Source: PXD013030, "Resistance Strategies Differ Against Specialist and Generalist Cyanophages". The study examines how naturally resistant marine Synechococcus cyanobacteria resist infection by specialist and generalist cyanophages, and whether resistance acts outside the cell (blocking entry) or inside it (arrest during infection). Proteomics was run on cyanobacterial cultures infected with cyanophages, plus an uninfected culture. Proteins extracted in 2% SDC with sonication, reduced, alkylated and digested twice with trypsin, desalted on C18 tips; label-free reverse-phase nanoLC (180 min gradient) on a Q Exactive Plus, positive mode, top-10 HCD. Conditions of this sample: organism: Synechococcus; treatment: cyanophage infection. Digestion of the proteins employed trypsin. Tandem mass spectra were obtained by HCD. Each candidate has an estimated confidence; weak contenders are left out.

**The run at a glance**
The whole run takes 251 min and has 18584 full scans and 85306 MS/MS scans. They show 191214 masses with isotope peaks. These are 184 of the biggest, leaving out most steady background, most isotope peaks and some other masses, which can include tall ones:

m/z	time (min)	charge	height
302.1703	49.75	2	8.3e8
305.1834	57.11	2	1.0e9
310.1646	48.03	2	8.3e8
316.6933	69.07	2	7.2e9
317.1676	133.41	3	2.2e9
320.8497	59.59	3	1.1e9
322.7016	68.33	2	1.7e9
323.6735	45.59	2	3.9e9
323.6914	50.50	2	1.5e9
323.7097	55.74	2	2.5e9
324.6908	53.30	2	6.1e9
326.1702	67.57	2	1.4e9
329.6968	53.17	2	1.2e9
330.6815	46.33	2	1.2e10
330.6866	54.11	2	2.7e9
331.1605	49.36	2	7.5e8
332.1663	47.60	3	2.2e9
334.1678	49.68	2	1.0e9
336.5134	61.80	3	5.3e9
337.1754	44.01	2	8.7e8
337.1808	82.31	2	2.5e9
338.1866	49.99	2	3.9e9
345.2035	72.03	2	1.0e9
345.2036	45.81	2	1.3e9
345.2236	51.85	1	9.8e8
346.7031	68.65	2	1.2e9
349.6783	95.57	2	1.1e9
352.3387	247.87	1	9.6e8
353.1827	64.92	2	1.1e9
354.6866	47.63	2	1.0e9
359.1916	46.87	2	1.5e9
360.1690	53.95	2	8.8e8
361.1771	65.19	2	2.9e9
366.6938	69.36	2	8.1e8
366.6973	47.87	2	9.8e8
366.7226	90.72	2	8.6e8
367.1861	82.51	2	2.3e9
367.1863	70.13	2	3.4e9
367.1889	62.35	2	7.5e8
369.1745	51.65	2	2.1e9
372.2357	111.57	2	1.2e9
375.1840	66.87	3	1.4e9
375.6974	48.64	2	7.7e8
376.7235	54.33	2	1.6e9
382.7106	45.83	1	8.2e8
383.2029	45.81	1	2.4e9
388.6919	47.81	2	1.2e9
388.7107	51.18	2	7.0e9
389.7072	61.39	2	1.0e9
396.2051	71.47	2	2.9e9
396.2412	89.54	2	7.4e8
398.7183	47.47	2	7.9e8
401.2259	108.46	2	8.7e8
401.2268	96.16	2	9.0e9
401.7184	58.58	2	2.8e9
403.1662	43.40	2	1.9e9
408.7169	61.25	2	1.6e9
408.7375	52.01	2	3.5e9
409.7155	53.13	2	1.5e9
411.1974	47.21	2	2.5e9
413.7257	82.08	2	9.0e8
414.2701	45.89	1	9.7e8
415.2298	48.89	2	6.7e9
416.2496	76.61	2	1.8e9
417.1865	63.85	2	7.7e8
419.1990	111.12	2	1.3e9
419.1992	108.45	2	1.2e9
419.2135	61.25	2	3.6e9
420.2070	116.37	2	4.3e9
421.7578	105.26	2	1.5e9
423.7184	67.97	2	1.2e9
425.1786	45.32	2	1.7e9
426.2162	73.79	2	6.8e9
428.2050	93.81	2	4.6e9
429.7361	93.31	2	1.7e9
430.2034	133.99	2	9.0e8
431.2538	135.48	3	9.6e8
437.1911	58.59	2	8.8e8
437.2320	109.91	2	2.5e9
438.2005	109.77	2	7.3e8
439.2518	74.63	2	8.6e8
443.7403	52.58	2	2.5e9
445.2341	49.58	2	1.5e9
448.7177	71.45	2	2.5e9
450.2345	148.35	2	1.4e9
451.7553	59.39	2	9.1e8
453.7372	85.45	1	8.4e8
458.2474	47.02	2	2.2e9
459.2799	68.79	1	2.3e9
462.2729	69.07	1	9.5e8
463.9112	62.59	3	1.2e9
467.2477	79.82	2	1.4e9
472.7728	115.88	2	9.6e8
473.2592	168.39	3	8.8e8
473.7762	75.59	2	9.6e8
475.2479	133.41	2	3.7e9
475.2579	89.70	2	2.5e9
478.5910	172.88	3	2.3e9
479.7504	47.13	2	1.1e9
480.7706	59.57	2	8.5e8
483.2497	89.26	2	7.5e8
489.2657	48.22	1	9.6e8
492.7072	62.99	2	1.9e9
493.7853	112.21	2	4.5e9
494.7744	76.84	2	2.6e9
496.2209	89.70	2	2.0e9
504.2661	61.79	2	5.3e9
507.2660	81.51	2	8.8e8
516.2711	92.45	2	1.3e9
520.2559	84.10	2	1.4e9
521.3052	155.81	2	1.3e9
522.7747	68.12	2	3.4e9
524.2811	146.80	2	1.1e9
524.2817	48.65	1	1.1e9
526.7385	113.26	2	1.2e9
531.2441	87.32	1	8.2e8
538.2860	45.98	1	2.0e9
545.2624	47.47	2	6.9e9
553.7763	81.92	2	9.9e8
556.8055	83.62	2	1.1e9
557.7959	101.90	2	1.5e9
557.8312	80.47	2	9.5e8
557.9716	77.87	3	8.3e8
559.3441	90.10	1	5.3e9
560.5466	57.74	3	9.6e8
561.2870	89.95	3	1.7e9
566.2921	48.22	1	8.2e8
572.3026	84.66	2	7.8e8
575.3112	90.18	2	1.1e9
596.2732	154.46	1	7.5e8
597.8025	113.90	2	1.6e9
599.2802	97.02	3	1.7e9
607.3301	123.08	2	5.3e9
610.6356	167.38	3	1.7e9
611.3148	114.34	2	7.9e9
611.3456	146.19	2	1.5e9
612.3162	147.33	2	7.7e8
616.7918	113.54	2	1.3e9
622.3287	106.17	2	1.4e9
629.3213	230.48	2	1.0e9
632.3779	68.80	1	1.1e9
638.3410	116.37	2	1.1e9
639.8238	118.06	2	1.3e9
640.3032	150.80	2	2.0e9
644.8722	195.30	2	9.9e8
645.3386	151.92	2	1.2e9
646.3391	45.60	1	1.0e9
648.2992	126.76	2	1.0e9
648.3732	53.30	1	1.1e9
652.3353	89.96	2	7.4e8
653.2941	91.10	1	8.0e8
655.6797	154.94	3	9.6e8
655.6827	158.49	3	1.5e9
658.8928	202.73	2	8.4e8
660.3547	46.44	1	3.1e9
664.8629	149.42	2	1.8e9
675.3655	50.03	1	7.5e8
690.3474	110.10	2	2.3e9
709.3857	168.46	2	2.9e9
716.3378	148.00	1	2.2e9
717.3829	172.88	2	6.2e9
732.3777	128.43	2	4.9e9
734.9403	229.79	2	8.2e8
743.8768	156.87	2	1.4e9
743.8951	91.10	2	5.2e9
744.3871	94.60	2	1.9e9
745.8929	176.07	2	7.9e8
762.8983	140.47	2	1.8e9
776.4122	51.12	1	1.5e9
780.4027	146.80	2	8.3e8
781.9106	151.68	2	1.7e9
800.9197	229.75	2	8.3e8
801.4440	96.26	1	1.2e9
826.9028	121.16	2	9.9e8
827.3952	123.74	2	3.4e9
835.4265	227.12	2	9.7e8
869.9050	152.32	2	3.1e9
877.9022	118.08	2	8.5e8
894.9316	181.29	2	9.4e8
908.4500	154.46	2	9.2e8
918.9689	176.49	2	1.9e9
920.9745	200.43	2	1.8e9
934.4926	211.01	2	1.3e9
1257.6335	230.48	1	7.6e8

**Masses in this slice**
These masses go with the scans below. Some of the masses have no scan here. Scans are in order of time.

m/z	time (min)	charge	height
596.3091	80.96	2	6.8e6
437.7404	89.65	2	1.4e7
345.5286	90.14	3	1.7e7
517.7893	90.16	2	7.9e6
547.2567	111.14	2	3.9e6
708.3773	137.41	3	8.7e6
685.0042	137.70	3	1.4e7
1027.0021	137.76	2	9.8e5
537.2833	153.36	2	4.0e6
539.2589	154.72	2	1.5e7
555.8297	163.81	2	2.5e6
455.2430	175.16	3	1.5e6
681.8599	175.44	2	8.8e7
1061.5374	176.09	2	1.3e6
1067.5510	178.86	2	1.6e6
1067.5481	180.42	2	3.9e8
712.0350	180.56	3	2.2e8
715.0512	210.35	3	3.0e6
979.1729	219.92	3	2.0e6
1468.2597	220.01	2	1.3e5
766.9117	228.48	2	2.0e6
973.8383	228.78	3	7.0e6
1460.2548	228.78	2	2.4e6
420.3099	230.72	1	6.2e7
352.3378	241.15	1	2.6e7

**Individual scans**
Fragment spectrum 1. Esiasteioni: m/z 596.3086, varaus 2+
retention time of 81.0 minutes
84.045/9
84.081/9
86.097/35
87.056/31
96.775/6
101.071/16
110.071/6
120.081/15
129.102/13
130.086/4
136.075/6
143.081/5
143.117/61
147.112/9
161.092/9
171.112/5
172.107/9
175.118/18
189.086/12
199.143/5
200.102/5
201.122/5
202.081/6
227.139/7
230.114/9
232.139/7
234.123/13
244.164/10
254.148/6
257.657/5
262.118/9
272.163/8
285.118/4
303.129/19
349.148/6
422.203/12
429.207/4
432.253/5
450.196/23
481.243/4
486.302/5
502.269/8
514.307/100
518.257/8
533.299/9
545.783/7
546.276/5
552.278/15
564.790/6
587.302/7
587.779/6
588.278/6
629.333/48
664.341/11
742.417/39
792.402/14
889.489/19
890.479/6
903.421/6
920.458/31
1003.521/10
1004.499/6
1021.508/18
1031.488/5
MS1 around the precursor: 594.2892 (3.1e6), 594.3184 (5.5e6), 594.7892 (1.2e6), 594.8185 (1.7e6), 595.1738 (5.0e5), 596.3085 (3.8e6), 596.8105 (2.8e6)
Fragment matches:
175.118 → y1 +R
232.139 → y2 +G
514.307 → y4 +PK(cam)
629.333 → y5 +D
742.417 → y6 +I
889.489 → y7 +F
1003.521 → y8 +N
502.269 → y8^2+
545.783 → y9^2+ +S
189.086 → b2 +TS
303.129 → b3 +N
450.196 → b4 +F
285.118 → b3-18
161.092 → a2
422.203 → a4
587.302 → precursor-18^2+
202.081 → internal SN
234.123 → internal NF-28
262.118 → internal NF
349.148 → internal SNF
86.097 → imm(L/I)
87.056 → imm(N)
120.081 → imm(F)
Peptide candidates:
* TSNFIDPK(cam)GR, 60%
* TSNFLDPK(cam)GR, 15%

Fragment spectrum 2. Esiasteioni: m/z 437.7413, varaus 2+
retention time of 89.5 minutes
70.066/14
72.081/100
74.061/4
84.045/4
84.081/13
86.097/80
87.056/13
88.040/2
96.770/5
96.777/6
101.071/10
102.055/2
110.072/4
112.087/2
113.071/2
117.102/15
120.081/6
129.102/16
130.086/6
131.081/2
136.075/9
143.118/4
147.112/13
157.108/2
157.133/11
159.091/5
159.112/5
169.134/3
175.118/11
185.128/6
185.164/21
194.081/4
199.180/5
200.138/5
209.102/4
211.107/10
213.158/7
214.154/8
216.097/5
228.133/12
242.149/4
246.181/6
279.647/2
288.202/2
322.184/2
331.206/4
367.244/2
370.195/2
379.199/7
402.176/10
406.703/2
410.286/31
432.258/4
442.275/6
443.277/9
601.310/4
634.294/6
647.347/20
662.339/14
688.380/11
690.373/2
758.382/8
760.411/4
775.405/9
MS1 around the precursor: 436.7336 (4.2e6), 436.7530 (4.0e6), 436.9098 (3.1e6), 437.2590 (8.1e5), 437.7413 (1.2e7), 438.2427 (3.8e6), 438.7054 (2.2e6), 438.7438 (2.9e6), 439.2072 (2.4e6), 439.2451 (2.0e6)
Fragment matches:
147.112 → y1 +K
246.181 → y2 +V
432.258 → y3 +W
647.347 → y5 +TN
775.405 → y6 +Q
228.133 → b2 +VQ
129.102 → y1-18
130.086 → y1-17
758.382 → y6-17
379.199 → y6-18^2+
211.107 → b2-17
200.138 → a2
402.176 → internal TNW
72.081 → imm(V)
74.061 → imm(T)
84.045 → imm(Q-17)
84.081 → imm(K-17)
87.056 → imm(N)
101.071 → imm(Q)
159.091 → imm(W)
Peptide candidates:
* VQTNWVK, 98%

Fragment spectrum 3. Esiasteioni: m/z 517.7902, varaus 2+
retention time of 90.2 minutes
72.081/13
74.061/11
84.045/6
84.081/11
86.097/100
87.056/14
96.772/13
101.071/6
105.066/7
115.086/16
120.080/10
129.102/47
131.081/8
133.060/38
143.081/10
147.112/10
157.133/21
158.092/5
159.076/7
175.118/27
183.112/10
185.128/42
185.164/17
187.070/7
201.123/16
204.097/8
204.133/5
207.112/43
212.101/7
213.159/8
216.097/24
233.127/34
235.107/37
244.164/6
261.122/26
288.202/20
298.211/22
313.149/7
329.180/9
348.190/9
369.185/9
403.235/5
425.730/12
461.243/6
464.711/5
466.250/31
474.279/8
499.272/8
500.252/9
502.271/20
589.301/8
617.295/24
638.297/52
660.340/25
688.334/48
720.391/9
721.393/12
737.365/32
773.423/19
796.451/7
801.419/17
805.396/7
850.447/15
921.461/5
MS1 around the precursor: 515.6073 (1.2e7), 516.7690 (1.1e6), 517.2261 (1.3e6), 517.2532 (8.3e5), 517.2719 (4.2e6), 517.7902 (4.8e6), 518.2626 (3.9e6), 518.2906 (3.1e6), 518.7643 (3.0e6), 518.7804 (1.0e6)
Fragment matches:
175.118 → y1 +R
466.250 → y4 +GPH
638.297 → y6 +GD
737.365 → y7 +V
369.185 → y7^2+
850.447 → y8 +L
425.730 → y8^2+
461.243 → y9^2+ +A
185.128 → b2 +LA
298.211 → b3 +L
158.092 → y1-17
157.133 → a2
72.081 → imm(V)
86.097 → imm(L/I)
Peptide candidates:
* LALVGDGPHR, 99%

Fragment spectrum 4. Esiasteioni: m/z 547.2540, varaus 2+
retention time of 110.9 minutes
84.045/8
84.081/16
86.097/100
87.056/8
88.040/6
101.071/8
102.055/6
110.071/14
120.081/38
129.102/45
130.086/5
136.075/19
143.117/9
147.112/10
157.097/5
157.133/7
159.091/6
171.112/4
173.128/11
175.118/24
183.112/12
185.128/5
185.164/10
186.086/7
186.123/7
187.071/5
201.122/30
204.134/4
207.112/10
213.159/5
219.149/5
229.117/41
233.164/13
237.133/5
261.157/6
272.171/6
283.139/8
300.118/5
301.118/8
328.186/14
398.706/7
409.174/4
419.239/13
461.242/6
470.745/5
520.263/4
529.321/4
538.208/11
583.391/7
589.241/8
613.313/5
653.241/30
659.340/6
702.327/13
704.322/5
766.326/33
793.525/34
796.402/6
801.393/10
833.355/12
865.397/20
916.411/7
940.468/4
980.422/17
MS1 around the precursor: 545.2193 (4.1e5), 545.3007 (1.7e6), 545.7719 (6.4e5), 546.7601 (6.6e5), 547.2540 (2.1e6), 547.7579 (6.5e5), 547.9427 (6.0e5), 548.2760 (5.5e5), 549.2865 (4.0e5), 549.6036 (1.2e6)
Fragment matches:
147.112 → y1 +K
409.174 → y3 +M(ox)D
653.241 → y5 +DE
766.326 → y6 +L
865.397 → y7 +V
980.422 → y8 +D
229.117 → b2 +LD
328.186 → b3 +V
129.102 → y1-18
130.086 → y1-17
589.241 → y5-64
702.327 → y6-64
801.393 → y7-64
201.122 → a2
84.045 → imm(E-18)
84.081 → imm(K-17)
86.097 → imm(L/I)
88.040 → imm(D)
102.055 → imm(E)
Peptide candidates:
* LDVLDEM(ox)DK, 99%

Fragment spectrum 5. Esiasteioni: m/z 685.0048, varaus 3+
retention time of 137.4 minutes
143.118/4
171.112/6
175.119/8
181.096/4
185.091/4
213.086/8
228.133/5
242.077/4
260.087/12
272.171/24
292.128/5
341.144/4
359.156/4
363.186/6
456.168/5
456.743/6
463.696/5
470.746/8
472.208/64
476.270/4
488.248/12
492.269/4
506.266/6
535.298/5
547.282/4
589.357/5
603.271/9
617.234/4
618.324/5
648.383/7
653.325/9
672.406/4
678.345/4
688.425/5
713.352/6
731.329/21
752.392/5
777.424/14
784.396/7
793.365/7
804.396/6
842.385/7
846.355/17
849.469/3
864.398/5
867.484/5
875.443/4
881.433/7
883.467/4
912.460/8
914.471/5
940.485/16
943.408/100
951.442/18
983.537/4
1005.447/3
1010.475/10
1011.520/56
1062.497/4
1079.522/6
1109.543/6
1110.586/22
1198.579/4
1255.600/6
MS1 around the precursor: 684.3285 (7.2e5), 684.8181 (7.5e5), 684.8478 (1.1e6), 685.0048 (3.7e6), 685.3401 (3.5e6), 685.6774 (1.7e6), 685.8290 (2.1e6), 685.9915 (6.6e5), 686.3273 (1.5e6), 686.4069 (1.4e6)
Fragment matches:
175.119 → y1 +R
272.171 → y2 +P
488.248 → y4 +SE
603.271 → y5 +D
731.329 → y6 +Q
846.355 → y7 +D
943.408 → y8 +P
472.208 → y8^2+
228.133 → b2 +VQ
535.298 → b5 +VAH
648.383 → b6 +L
777.424 → b7 +E
940.485 → b8 +Y
470.746 → b8^2+
1011.520 → b9 +A
506.266 → b9^2+
1110.586 → b10 +V
463.696 → y8-17^2+
547.282 → b10-17^2+
653.325 → b12-17^2+
143.118 → internal VA-28
171.112 → internal VA
185.091 → internal PD-28
213.086 → internal PD
341.144 → internal PDQ
456.168 → internal PDQD
Peptide candidates:
* VQVAHLEYAVPDQDSEPR, 99%

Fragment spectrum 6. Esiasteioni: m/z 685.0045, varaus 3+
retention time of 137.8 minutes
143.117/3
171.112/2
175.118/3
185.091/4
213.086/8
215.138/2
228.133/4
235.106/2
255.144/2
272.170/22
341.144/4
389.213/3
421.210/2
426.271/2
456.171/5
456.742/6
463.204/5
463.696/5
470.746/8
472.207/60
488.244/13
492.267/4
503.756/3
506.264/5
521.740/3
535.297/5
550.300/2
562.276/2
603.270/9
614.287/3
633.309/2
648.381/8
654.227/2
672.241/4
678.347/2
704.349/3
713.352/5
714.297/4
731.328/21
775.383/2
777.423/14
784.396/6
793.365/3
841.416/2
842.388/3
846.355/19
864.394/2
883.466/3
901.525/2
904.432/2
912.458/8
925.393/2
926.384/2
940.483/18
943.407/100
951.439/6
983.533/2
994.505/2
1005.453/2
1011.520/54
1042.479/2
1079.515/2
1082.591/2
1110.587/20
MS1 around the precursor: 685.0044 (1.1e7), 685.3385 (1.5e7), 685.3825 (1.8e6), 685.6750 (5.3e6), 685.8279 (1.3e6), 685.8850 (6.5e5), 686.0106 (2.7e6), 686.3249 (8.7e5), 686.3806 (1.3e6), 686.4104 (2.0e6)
The same precursor as scan 5 and at about the same time. The peaks in common include that scan's y1, y2, y4, y5, y6, y7, y8 and y8^2+.
Fragment matches:
175.118 → y1 +R
272.170 → y2 +P
488.244 → y4 +SE
603.270 → y5 +D
731.328 → y6 +Q
846.355 → y7 +D
943.407 → y8 +P
472.207 → y8^2+
1042.479 → y9 +V
521.740 → y9^2+
228.133 → b2 +VQ
535.297 → b5 +VAH
648.381 → b6 +L
777.423 → b7 +E
389.213 → b7^2+
940.483 → b8 +Y
470.746 → b8^2+
1011.520 → b9 +A
506.264 → b9^2+
1110.587 → b10 +V
255.144 → y2-17
714.297 → y6-17
925.393 → y8-18
926.384 → y8-17
463.204 → y8-18^2+
463.696 → y8-17^2+
904.432 → y16-18^2+
1082.591 → a10
143.117 → internal VA-28
171.112 → internal VA
185.091 → internal PD-28
213.086 → internal PD
235.106 → internal YA
341.144 → internal PDQ
456.171 → internal PDQD
672.241 → internal PDQDSE
Peptide candidates:
* VQVAHLEYAVPDQDSEPR, 99%

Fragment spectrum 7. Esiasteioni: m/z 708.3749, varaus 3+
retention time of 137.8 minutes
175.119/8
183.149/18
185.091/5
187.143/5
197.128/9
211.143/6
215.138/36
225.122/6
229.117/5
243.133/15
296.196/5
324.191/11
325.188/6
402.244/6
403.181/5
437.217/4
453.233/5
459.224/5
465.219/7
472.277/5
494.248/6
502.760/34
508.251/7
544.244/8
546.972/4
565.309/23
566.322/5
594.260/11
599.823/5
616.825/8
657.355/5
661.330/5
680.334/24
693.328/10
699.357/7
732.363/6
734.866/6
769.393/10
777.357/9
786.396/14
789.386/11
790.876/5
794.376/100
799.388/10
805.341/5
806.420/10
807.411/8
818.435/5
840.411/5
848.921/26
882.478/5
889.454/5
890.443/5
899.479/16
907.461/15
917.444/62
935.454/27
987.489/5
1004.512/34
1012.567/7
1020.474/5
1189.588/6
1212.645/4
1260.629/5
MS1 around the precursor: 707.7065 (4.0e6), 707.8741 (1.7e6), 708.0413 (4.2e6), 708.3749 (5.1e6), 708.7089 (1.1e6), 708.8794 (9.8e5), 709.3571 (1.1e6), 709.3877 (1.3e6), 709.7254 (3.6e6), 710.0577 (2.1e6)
Fragment matches: none made
Peptide candidates: not identified

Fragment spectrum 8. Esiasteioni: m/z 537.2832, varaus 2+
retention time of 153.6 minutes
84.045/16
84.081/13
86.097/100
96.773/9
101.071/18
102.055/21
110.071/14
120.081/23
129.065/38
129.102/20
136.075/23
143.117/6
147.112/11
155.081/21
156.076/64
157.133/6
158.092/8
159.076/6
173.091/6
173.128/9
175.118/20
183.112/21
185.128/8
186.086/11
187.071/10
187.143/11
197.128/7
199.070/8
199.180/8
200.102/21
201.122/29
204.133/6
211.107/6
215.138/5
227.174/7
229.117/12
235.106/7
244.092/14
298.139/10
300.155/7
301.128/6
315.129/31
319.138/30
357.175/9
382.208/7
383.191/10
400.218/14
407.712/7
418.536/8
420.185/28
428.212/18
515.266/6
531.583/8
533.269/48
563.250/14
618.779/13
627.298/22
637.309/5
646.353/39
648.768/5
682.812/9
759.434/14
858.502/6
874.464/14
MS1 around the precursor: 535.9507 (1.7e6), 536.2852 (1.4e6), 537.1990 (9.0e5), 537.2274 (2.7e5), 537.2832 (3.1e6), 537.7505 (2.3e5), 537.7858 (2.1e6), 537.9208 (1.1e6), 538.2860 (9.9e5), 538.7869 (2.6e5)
Fragment matches:
156.076 → y1 +H
319.138 → y2 +Y
420.185 → y3 +T
533.269 → y4 +L
646.353 → y5 +I
759.434 → y6 +L
874.464 → y7 +D
129.065 → b2 +AG
200.102 → b3 +A
315.129 → b4 +D
428.212 → b5 +L
301.128 → y2-18
101.071 → a2
400.218 → a5
159.076 → internal AD-28
187.071 → internal AD
187.143 → internal LT-28
197.128 → internal LT-18
199.180 → internal LI-28
201.122 → internal DL-28
215.138 → internal LT
227.174 → internal LI
229.117 → internal DL
244.092 → internal GAD
300.155 → internal ADL
357.175 → internal GADL
86.097 → imm(L/I)
110.071 → imm(H)
136.075 → imm(Y)
Peptide candidates:
* AGADLILTYH, 99%

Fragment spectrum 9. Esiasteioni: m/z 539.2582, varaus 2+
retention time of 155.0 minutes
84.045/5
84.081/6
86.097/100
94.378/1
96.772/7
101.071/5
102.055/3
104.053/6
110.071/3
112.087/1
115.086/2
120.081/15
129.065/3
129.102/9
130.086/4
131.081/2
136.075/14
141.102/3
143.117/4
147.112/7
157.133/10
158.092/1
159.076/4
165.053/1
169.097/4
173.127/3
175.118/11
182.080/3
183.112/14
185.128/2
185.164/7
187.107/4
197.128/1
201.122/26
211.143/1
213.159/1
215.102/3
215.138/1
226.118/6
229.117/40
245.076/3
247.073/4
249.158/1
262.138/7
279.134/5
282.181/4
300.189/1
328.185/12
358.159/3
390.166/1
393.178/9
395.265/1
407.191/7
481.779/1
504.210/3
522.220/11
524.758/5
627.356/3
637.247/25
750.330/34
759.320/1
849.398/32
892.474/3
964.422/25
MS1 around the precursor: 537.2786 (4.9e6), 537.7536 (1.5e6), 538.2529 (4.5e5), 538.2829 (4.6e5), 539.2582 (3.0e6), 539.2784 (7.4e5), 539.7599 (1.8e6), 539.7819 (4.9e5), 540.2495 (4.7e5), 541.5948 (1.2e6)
Against scan 4, the neutral mass is about 15.99 Da lighter. Shared peaks include that scan's b2, b3 and y1. Moved by the same mass: that scan's y3 to 393.178, y5 to 637.247, y6 to 750.330, y7 to 849.398, y8 to 964.422.
Fragment matches:
147.112 → y1 +K
262.138 → y2 +D
393.178 → y3 +M
522.220 → y4 +E
637.247 → y5 +D
750.330 → y6 +L
849.398 → y7 +V
964.422 → y8 +D
229.117 → b2 +LD
328.185 → b3 +V
129.102 → y1-18
130.086 → y1-17
504.210 → y4-18
201.122 → a2
300.189 → a3
185.164 → internal VL-28
187.107 → internal DV-28
213.159 → internal VL
215.102 → internal DV
245.076 → internal DE
247.073 → internal MD
358.159 → internal LDE
84.045 → imm(E-18)
84.081 → imm(K-17)
86.097 → imm(L/I)
102.055 → imm(E)
104.053 → imm(M)
Peptide candidates:
* LDVLDEMDK, 99%

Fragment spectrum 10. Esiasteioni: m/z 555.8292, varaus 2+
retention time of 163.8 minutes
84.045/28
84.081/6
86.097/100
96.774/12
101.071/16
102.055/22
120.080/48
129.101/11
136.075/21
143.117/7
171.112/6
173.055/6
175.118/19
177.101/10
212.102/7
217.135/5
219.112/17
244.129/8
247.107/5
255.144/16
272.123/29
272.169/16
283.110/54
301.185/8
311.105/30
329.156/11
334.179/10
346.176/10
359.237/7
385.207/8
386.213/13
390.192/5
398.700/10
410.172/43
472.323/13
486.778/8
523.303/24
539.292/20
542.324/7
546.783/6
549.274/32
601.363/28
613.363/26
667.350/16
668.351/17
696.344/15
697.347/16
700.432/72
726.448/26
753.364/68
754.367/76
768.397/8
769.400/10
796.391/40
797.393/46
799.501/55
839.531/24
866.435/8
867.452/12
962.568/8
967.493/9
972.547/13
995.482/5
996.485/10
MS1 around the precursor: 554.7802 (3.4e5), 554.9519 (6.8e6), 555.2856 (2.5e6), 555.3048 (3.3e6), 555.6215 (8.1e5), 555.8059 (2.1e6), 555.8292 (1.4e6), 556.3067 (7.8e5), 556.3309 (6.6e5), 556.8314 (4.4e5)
Fragment matches:
301.185 → y3 +GPK
542.324 → y5 +LQ
613.363 → y6 +A
726.448 → y7 +L
839.531 → y8 +L
173.055 → b2 +DG
272.123 → b3 +V
385.207 → b4 +L
129.101 → y1-18
244.129 → a3
84.045 → imm(Q-17)
84.081 → imm(K-17)
86.097 → imm(L/I)
101.071 → imm(Q)
Peptide candidates:
* DGVLLALQGPK, 99%

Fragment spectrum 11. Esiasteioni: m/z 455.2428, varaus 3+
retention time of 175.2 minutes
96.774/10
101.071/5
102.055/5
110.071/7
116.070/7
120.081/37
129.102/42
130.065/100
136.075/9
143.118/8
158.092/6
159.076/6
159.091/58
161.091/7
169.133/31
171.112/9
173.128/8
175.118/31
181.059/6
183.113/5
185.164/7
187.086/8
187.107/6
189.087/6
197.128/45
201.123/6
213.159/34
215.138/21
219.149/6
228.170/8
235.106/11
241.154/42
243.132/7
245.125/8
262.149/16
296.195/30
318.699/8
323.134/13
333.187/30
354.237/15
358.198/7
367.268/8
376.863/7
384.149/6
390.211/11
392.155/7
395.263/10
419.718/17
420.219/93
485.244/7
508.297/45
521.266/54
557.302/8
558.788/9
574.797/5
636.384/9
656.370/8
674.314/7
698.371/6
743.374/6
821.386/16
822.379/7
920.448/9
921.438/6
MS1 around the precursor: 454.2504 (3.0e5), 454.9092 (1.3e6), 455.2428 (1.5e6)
Fragment matches:
175.118 → y1 +R
262.149 → y2 +S
333.187 → y3 +A
420.219 → y4 +S
521.266 → y5 +T
821.386 → y8 +GGW
197.128 → b2 +VP
296.195 → b3 +V
395.263 → b4 +V
656.370 → b7 +FGG
158.092 → y1-17
245.125 → y2-17
574.797 → y11-18^2+
169.133 → a2
367.268 → a4
159.076 → internal SA
161.091 → internal TS-28
189.087 → internal TS
557.302 → internal PVVFGG
120.081 → imm(F)
159.091 → imm(W)
Peptide candidates:
* VPVVFGGWTSASR picked at isotope +1, 99%

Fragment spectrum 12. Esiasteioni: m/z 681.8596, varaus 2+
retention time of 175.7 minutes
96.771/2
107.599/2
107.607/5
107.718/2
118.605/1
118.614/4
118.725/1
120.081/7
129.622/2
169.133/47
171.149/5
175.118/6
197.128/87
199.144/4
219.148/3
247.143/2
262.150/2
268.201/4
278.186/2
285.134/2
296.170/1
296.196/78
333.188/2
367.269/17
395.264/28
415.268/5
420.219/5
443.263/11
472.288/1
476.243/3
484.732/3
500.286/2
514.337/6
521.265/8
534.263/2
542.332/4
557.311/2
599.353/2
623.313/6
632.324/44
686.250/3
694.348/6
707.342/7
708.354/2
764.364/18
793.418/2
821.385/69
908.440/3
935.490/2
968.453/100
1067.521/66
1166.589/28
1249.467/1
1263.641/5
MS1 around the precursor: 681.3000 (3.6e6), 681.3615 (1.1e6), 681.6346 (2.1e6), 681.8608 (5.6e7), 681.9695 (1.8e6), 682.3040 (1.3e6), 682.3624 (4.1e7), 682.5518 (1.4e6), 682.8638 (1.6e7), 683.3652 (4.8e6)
Fragment matches:
175.118 → y1 +R
262.150 → y2 +S
333.188 → y3 +A
420.219 → y4 +S
521.265 → y5 +T
707.342 → y6 +W
764.364 → y7 +G
821.385 → y8 +G
968.453 → y9 +F
484.732 → y9^2+
1067.521 → y10 +V
534.263 → y10^2+
1166.589 → y11 +V
1263.641 → y12 +P
632.324 → y12^2+
197.128 → b2 +VP
296.196 → b3 +V
395.264 → b4 +V
542.332 → b5 +F
599.353 → b6 +G
278.186 → b3-18
169.133 → a2
268.201 → a3
367.269 → a4
514.337 → a5
171.149 → internal VV-28
199.144 → internal VV
219.148 → internal VF-28
247.143 → internal VF
443.263 → internal PVVF
500.286 → internal PVVFG
120.081 → imm(F)
Peptide candidates:
* VPVVFGGWTSASR, 99%

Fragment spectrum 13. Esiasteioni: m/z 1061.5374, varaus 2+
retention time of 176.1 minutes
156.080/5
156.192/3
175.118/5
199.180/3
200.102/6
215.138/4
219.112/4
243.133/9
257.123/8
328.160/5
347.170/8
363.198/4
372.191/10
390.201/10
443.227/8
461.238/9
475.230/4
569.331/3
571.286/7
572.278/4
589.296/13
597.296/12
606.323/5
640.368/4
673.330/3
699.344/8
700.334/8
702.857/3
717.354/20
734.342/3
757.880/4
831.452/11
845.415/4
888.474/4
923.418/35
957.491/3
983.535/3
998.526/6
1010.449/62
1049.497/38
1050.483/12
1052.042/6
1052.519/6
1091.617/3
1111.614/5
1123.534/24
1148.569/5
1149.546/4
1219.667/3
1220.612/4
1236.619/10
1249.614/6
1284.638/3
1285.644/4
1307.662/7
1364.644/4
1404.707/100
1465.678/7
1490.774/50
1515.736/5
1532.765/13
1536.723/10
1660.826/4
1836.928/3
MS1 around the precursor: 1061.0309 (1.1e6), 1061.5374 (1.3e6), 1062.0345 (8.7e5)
Fragment matches:
175.118 → y1 +R
363.198 → y3 +TS
597.296 → y5 +AY
923.418 → y9
1010.449 → y10 +S
1123.534 → y11 +I
1236.619 → y12 +L
1307.662 → y13 +A
1404.707 → y14 +P
702.857 → y14^2+
1532.765 → y15 +Q
1660.826 → y16 +Q
243.133 → b2 +EL
390.201 → b3 +F
461.238 → b4 +A
589.296 → b5 +Q
717.354 → b6 +Q
998.526 → b9 +PAL
1111.614 → b10 +I
1515.736 → y15-17
757.880 → y15-18^2+
372.191 → b3-18
443.227 → b4-18
571.286 → b5-18
699.344 → b6-18
700.334 → b6-17
215.138 → a2
1052.519 → precursor-17^2+
200.102 → internal AQ
219.112 → internal FA
257.123 → internal QQ
328.160 → internal AQQ
347.170 → internal FAQ
475.230 → internal FAQQ
Peptide candidates:
* ELFAQQPALISPGGN(deam)AYTSR picked at isotope +1, 90%

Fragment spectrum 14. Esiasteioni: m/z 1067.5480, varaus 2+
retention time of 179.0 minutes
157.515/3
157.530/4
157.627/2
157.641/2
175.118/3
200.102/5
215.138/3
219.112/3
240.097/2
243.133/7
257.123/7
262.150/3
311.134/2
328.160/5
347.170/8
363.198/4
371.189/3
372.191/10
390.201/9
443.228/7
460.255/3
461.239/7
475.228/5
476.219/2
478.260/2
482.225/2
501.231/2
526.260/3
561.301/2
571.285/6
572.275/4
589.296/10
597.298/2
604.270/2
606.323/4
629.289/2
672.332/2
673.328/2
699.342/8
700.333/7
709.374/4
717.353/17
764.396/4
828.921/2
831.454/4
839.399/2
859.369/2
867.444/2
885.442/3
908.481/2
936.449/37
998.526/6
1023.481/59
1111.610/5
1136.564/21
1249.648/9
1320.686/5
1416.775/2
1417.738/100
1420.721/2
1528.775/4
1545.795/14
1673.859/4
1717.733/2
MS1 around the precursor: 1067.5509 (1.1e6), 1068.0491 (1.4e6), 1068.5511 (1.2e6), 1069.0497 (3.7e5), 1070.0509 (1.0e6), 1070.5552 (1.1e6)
Fragment matches: none made
Peptide candidates: unidentified

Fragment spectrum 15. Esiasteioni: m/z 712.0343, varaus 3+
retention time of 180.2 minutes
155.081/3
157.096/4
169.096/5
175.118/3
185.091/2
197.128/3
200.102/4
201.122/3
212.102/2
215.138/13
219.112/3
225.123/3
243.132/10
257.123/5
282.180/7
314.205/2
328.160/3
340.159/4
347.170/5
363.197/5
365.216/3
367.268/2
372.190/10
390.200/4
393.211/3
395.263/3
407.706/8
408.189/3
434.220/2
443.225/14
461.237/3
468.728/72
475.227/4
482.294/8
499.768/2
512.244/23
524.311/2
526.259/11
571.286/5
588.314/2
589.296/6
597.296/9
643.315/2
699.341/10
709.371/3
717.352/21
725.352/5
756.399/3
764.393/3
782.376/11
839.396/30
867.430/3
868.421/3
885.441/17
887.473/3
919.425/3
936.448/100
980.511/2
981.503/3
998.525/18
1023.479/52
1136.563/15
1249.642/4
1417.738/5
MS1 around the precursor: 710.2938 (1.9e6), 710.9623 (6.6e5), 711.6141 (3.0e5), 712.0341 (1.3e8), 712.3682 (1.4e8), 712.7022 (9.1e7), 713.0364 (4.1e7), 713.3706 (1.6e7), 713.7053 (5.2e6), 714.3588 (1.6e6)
Fragment matches: none made
Peptide candidates: no reliable match

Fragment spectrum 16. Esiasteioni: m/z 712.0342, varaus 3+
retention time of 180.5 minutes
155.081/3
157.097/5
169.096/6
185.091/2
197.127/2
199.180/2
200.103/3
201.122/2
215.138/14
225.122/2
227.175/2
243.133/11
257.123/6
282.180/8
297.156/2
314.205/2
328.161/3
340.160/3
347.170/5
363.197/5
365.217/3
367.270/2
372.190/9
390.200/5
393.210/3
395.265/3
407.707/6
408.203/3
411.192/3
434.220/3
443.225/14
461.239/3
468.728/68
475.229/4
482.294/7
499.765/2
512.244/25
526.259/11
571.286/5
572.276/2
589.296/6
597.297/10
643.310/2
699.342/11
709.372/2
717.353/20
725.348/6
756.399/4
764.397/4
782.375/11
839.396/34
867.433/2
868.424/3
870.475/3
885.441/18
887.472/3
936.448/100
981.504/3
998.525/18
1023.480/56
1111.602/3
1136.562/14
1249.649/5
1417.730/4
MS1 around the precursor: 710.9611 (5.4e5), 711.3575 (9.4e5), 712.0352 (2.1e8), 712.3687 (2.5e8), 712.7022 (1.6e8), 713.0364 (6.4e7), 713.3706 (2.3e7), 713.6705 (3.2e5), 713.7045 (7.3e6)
Fragment matches: none made
Peptide candidates: unknown

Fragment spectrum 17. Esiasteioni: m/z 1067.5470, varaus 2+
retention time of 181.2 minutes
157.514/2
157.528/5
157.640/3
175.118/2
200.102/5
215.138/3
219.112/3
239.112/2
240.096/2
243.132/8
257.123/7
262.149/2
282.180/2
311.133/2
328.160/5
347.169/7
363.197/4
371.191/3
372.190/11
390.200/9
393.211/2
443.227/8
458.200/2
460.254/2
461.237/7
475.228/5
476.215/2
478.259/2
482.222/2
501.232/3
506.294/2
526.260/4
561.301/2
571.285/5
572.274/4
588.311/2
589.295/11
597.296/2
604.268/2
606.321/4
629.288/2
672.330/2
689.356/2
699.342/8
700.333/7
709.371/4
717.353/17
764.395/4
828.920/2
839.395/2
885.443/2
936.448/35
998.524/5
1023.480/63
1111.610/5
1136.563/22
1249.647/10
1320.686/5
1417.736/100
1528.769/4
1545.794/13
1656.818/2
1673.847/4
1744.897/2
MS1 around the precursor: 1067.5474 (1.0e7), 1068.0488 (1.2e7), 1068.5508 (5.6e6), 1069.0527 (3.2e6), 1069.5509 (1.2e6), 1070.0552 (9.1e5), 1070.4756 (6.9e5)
Fragment matches: none made
Peptide candidates: none found

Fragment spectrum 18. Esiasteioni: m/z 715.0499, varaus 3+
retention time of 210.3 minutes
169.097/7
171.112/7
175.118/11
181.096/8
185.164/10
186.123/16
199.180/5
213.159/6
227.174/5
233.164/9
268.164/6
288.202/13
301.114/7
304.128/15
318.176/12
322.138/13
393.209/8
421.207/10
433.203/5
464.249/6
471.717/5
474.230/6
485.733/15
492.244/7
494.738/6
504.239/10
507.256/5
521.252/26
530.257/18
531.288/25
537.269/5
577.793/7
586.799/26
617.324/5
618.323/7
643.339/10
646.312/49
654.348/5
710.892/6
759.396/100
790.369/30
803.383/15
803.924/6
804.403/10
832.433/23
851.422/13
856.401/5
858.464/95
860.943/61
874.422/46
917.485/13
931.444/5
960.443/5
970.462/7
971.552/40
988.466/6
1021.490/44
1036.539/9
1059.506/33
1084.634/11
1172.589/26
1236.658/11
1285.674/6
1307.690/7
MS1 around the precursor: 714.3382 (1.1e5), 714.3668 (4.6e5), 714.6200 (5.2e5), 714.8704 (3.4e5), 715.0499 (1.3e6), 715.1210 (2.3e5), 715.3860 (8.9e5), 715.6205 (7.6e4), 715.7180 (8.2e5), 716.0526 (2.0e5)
Fragment matches:
175.118 → y1 +R
288.202 → y2 +L
531.288 → y4 +NE
646.312 → y5 +D
759.396 → y6 +I
858.464 → y7 +V
971.552 → y8 +L
1084.634 → y9 +L
618.323 → b5
790.369 → b7 +GD
988.466 → b9 +PT
494.738 → b9^2+
1059.506 → b10 +A
530.257 → b10^2+
1172.589 → b11 +L
586.799 → b11^2+
1285.674 → b12 +L
643.339 → b12^2+
268.164 → b2-18
970.462 → b9-18
485.733 → b9-18^2+
521.252 → b10-18^2+
577.793 → b11-18^2+
185.164 → internal LV-28
199.180 → internal LL-28
213.159 → internal LV
227.174 → internal LL
Peptide candidates:
* VK(cm)FANGDPTALLVIDNELR, 70%

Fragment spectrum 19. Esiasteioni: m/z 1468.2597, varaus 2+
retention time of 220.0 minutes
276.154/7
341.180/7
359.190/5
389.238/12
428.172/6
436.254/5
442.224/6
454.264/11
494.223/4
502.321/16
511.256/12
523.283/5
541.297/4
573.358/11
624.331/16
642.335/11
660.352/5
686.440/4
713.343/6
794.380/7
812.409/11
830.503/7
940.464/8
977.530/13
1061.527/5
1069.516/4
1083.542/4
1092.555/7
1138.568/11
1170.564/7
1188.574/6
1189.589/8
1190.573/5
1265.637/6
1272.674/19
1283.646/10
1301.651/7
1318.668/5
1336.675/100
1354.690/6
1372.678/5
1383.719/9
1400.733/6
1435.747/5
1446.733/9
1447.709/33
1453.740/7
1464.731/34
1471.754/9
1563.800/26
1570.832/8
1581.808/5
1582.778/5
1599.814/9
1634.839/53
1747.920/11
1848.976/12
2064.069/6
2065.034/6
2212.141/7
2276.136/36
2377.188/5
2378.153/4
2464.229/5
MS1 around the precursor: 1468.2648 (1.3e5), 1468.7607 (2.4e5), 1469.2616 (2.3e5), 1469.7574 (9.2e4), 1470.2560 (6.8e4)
Fragment matches:
276.154 → y2 +EK
389.238 → y3 +I
502.321 → y4 +L
573.358 → y5 +A
686.440 → y6 +L
977.530 → y9 +M(ox)GS
1092.555 → y10 +D
1336.675 → y12 +PF
1464.731 → y13 +Q
1563.800 → y14 +V
1634.839 → y15 +A
1747.920 → y16 +I
1848.976 → y17 +T
2064.069 → y19 +SQ
2276.136 → y21 +PD
1138.568 → y21^2+
2377.188 → y22 +T
2464.229 → y23 +S
359.190 → b4
660.352 → b7 +LST
1188.574 → b12
1301.651 → b13 +I
1372.678 → b14 +A
1471.754 → b15 +V
1599.814 → b16 +Q
1272.674 → y12-64
1318.668 → y12-18
1400.733 → y13-64
1446.733 → y13-18
1447.709 → y13-17
1570.832 → y15-64
2212.141 → y21-64
341.180 → b4-18
454.264 → b5-18
541.297 → b6-18
1069.516 → b11-18
1170.564 → b12-18
1283.646 → b13-18
1453.740 → b15-18
1581.808 → b16-18
1582.778 → b16-17
428.172 → internal PDSQ
Peptide candidates:
* SLASLSTPDSQTIAVQPFDM(ox)GSLALIEK, 90%

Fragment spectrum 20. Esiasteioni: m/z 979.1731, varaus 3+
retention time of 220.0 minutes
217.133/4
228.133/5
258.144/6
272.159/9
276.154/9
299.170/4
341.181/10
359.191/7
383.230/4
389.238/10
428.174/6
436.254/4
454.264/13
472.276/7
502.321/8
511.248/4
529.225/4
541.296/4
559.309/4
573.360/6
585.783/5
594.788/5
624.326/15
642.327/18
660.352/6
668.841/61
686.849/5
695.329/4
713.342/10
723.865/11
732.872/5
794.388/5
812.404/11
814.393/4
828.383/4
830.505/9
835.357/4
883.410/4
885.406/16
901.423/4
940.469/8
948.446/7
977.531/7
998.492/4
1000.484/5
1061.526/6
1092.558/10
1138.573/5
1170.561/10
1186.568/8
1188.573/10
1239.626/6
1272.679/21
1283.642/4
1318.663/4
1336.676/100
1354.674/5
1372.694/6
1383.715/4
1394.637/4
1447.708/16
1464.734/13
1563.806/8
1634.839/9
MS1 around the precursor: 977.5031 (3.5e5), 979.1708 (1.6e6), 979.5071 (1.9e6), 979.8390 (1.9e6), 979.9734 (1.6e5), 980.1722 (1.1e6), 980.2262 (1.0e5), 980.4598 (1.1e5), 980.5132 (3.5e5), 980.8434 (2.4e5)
Same neutral mass as scan 19, in a different charge state and at about the same time. Shared peaks include scan 19's y5, y9, y10, y12, y13, y14, y15 and y21^2+.
Fragment matches:
276.154 → y2 +EK
389.238 → y3 +I
502.321 → y4 +L
573.360 → y5 +A
977.531 → y9
1092.558 → y10 +D
1239.626 → y11 +F
1336.676 → y12 +P
668.841 → y12^2+
1464.734 → y13 +Q
732.872 → y13^2+
1563.806 → y14 +V
1634.839 → y15 +A
1138.573 → y21^2+
272.159 → b3 +SLA
359.191 → b4 +S
472.276 → b5 +L
559.309 → b6 +S
660.352 → b7 +T
1188.573 → b12
1372.694 → b14 +IA
258.144 → y2-18
1272.679 → y12-64
1318.663 → y12-18
1447.708 → y13-17
723.865 → y13-18^2+
341.181 → b4-18
454.264 → b5-18
541.296 → b6-18
1170.561 → b12-18
1283.642 → b13-18
1354.674 → b14-18
228.133 → internal VQ
299.170 → internal AVQ
428.174 → internal PDSQ
529.225 → internal PDSQT
Peptide candidates:
* SLASLSTPDSQTIAVQPFDM(ox)GSLALIEK, 99%

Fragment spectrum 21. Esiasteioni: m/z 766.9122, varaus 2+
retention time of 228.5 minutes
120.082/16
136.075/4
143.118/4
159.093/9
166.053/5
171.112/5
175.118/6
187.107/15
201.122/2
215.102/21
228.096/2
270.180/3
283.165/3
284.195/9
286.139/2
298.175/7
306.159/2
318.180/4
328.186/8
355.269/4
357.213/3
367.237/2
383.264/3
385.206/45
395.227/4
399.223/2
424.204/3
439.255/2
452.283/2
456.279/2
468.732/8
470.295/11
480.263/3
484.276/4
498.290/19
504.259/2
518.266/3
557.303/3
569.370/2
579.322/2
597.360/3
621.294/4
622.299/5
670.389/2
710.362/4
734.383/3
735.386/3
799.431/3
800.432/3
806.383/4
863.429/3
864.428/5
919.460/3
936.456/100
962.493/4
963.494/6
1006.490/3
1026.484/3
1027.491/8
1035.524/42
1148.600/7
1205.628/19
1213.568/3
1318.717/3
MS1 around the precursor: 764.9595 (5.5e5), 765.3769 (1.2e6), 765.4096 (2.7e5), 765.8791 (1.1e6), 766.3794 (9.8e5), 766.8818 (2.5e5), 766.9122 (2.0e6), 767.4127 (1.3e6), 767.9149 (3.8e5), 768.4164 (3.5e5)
Fragment matches:
175.118 → y1 +R
579.322 → y5
710.362 → y6 +M
936.456 → y8 +PE
468.732 → y8^2+
1035.524 → y9 +V
518.266 → y9^2+
1148.600 → y10 +I
1205.628 → y11 +G
1318.717 → y12 +L
215.102 → b2 +DV
328.186 → b3 +L
385.206 → b4 +G
498.290 → b5 +I
597.360 → b6 +V
187.107 → a2
357.213 → a4
470.295 → a5
143.118 → internal LG-28
171.112 → internal LG
270.180 → internal VLG
284.195 → internal LGI
383.264 → internal VLGI
439.255 → internal IVPE
136.075 → imm(Y)
Peptide candidates:
* DVLGIVPEMVAYAR, 99%

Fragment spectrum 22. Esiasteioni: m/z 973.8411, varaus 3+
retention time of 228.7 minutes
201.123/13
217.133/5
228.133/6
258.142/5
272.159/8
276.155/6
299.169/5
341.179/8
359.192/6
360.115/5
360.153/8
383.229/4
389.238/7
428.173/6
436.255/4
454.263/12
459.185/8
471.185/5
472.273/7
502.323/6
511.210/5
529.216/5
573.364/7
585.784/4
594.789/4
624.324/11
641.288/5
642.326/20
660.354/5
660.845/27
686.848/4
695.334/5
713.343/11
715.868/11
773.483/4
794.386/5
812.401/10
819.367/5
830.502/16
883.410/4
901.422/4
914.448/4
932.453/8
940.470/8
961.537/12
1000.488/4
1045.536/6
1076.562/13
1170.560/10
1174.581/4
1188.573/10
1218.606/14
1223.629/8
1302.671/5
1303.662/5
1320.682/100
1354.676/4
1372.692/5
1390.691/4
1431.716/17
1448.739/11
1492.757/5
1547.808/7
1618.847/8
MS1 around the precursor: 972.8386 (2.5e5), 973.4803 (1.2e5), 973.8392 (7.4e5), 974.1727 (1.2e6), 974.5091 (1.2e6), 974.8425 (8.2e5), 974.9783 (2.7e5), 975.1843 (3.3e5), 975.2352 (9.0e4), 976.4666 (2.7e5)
Compared with scan 20, this peptide measures about 16.00 Da lighter. Shared peaks include scan 20's b5, b7, b12, b14, y2, y3, y4 and y5. Moved by the same mass, divided by the ion's charge: that scan's y9 to 961.537, y10 to 1076.562, y11 to 1223.629, y12 to 1320.682, y12^2+ to 660.845.
Fragment matches:
276.155 → y2 +EK
389.238 → y3 +I
502.323 → y4 +L
573.364 → y5 +A
830.502 → y8 +GSL
961.537 → y9 +M
1076.562 → y10 +D
1223.629 → y11 +F
1320.682 → y12 +P
660.845 → y12^2+
1448.739 → y13 +Q
1547.808 → y14 +V
1618.847 → y15 +A
201.123 → b2 +SL
272.159 → b3 +A
359.192 → b4 +S
472.273 → b5 +L
660.354 → b7 +ST
1188.573 → b12
1372.692 → b14 +IA
258.142 → y2-18
1302.671 → y12-18
1303.662 → y12-17
1431.716 → y13-17
715.868 → y13-18^2+
341.179 → b4-18
454.263 → b5-18
1170.560 → b12-18
1354.676 → b14-18
228.133 → internal VQ
299.169 → internal AVQ
360.153 → internal PFD
428.173 → internal PDSQ
Peptide candidates:
* SLASLSTPDSQTIAVQPFDMGSLALIEK, 99%

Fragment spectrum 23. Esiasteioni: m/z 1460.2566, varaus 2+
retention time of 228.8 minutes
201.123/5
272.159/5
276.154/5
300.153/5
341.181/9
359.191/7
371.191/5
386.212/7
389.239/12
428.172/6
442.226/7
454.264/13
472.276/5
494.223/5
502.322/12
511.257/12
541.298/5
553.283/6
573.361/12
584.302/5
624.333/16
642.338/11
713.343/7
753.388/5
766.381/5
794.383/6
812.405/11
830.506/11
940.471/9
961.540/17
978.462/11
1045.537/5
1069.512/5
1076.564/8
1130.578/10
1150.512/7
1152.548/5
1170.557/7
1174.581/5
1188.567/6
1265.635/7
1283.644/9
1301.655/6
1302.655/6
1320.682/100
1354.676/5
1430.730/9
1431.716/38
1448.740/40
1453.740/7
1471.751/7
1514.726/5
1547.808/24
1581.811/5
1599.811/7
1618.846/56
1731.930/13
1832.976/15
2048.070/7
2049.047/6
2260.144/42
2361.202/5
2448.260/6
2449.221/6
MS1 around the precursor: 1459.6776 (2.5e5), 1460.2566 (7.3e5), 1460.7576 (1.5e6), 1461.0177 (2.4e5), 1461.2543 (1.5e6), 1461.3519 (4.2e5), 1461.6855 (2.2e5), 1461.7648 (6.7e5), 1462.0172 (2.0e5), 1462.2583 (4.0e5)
The same neutral mass as scan 22, at another charge and at about the same time. The peaks in common include scan 22's y4, y5, y9, y10, y12, y13, y14 and y15.
Fragment matches:
276.154 → y2 +EK
389.239 → y3 +I
502.322 → y4 +L
573.361 → y5 +A
961.540 → y9
1076.564 → y10 +D
1320.682 → y12 +PF
1448.740 → y13 +Q
1547.808 → y14 +V
1618.846 → y15 +A
1731.930 → y16 +I
1832.976 → y17 +T
2048.070 → y19 +SQ
2260.144 → y21 +PD
1130.578 → y21^2+
2361.202 → y22 +T
201.123 → b2 +SL
272.159 → b3 +A
359.191 → b4 +S
472.276 → b5 +L
1188.567 → b12
1301.655 → b13 +I
1471.751 → b15 +AV
1599.811 → b16 +Q
1430.730 → y13-18
1431.716 → y13-17
341.181 → b4-18
454.264 → b5-18
541.298 → b6-18
642.338 → b7-18
1069.512 → b11-18
1170.557 → b12-18
1283.644 → b13-18
1354.676 → b14-18
1453.740 → b15-18
1581.811 → b16-18
1302.655 → b13 M+1
Peptide candidates:
* SLASLSTPDSQTIAVQPFDMGSLALIEK, 99%

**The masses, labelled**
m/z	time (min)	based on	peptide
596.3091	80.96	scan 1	TSNFIDPK(cam)GR (uncertain)
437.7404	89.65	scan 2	VQTNWVK
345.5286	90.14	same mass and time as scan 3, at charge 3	LALVGDGPHR
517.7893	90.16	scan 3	LALVGDGPHR
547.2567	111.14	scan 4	LDVLDEM(ox)DK
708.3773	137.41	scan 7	unlabelled
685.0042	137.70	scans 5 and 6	VQVAHLEYAVPDQDSEPR
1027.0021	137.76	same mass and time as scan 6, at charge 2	VQVAHLEYAVPDQDSEPR
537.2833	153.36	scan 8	AGADLILTYH
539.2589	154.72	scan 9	LDVLDEMDK
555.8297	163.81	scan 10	DGVLLALQGPK
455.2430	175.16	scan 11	VPVVFGGWTSASR picked at isotope +1
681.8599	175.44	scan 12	VPVVFGGWTSASR
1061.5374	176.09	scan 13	ELFAQQPALISPGGN(deam)AYTSR picked at isotope +1
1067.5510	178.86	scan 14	unlabelled
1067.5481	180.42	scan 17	unlabelled
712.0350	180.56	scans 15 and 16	unlabelled
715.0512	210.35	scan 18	VK(cm)FANGDPTALLVIDNELR (uncertain)
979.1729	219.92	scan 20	SLASLSTPDSQTIAVQPFDM(ox)GSLALIEK
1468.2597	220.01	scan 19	SLASLSTPDSQTIAVQPFDM(ox)GSLALIEK
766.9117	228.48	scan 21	DVLGIVPEMVAYAR
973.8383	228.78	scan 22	SLASLSTPDSQTIAVQPFDMGSLALIEK
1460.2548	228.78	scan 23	SLASLSTPDSQTIAVQPFDMGSLALIEK
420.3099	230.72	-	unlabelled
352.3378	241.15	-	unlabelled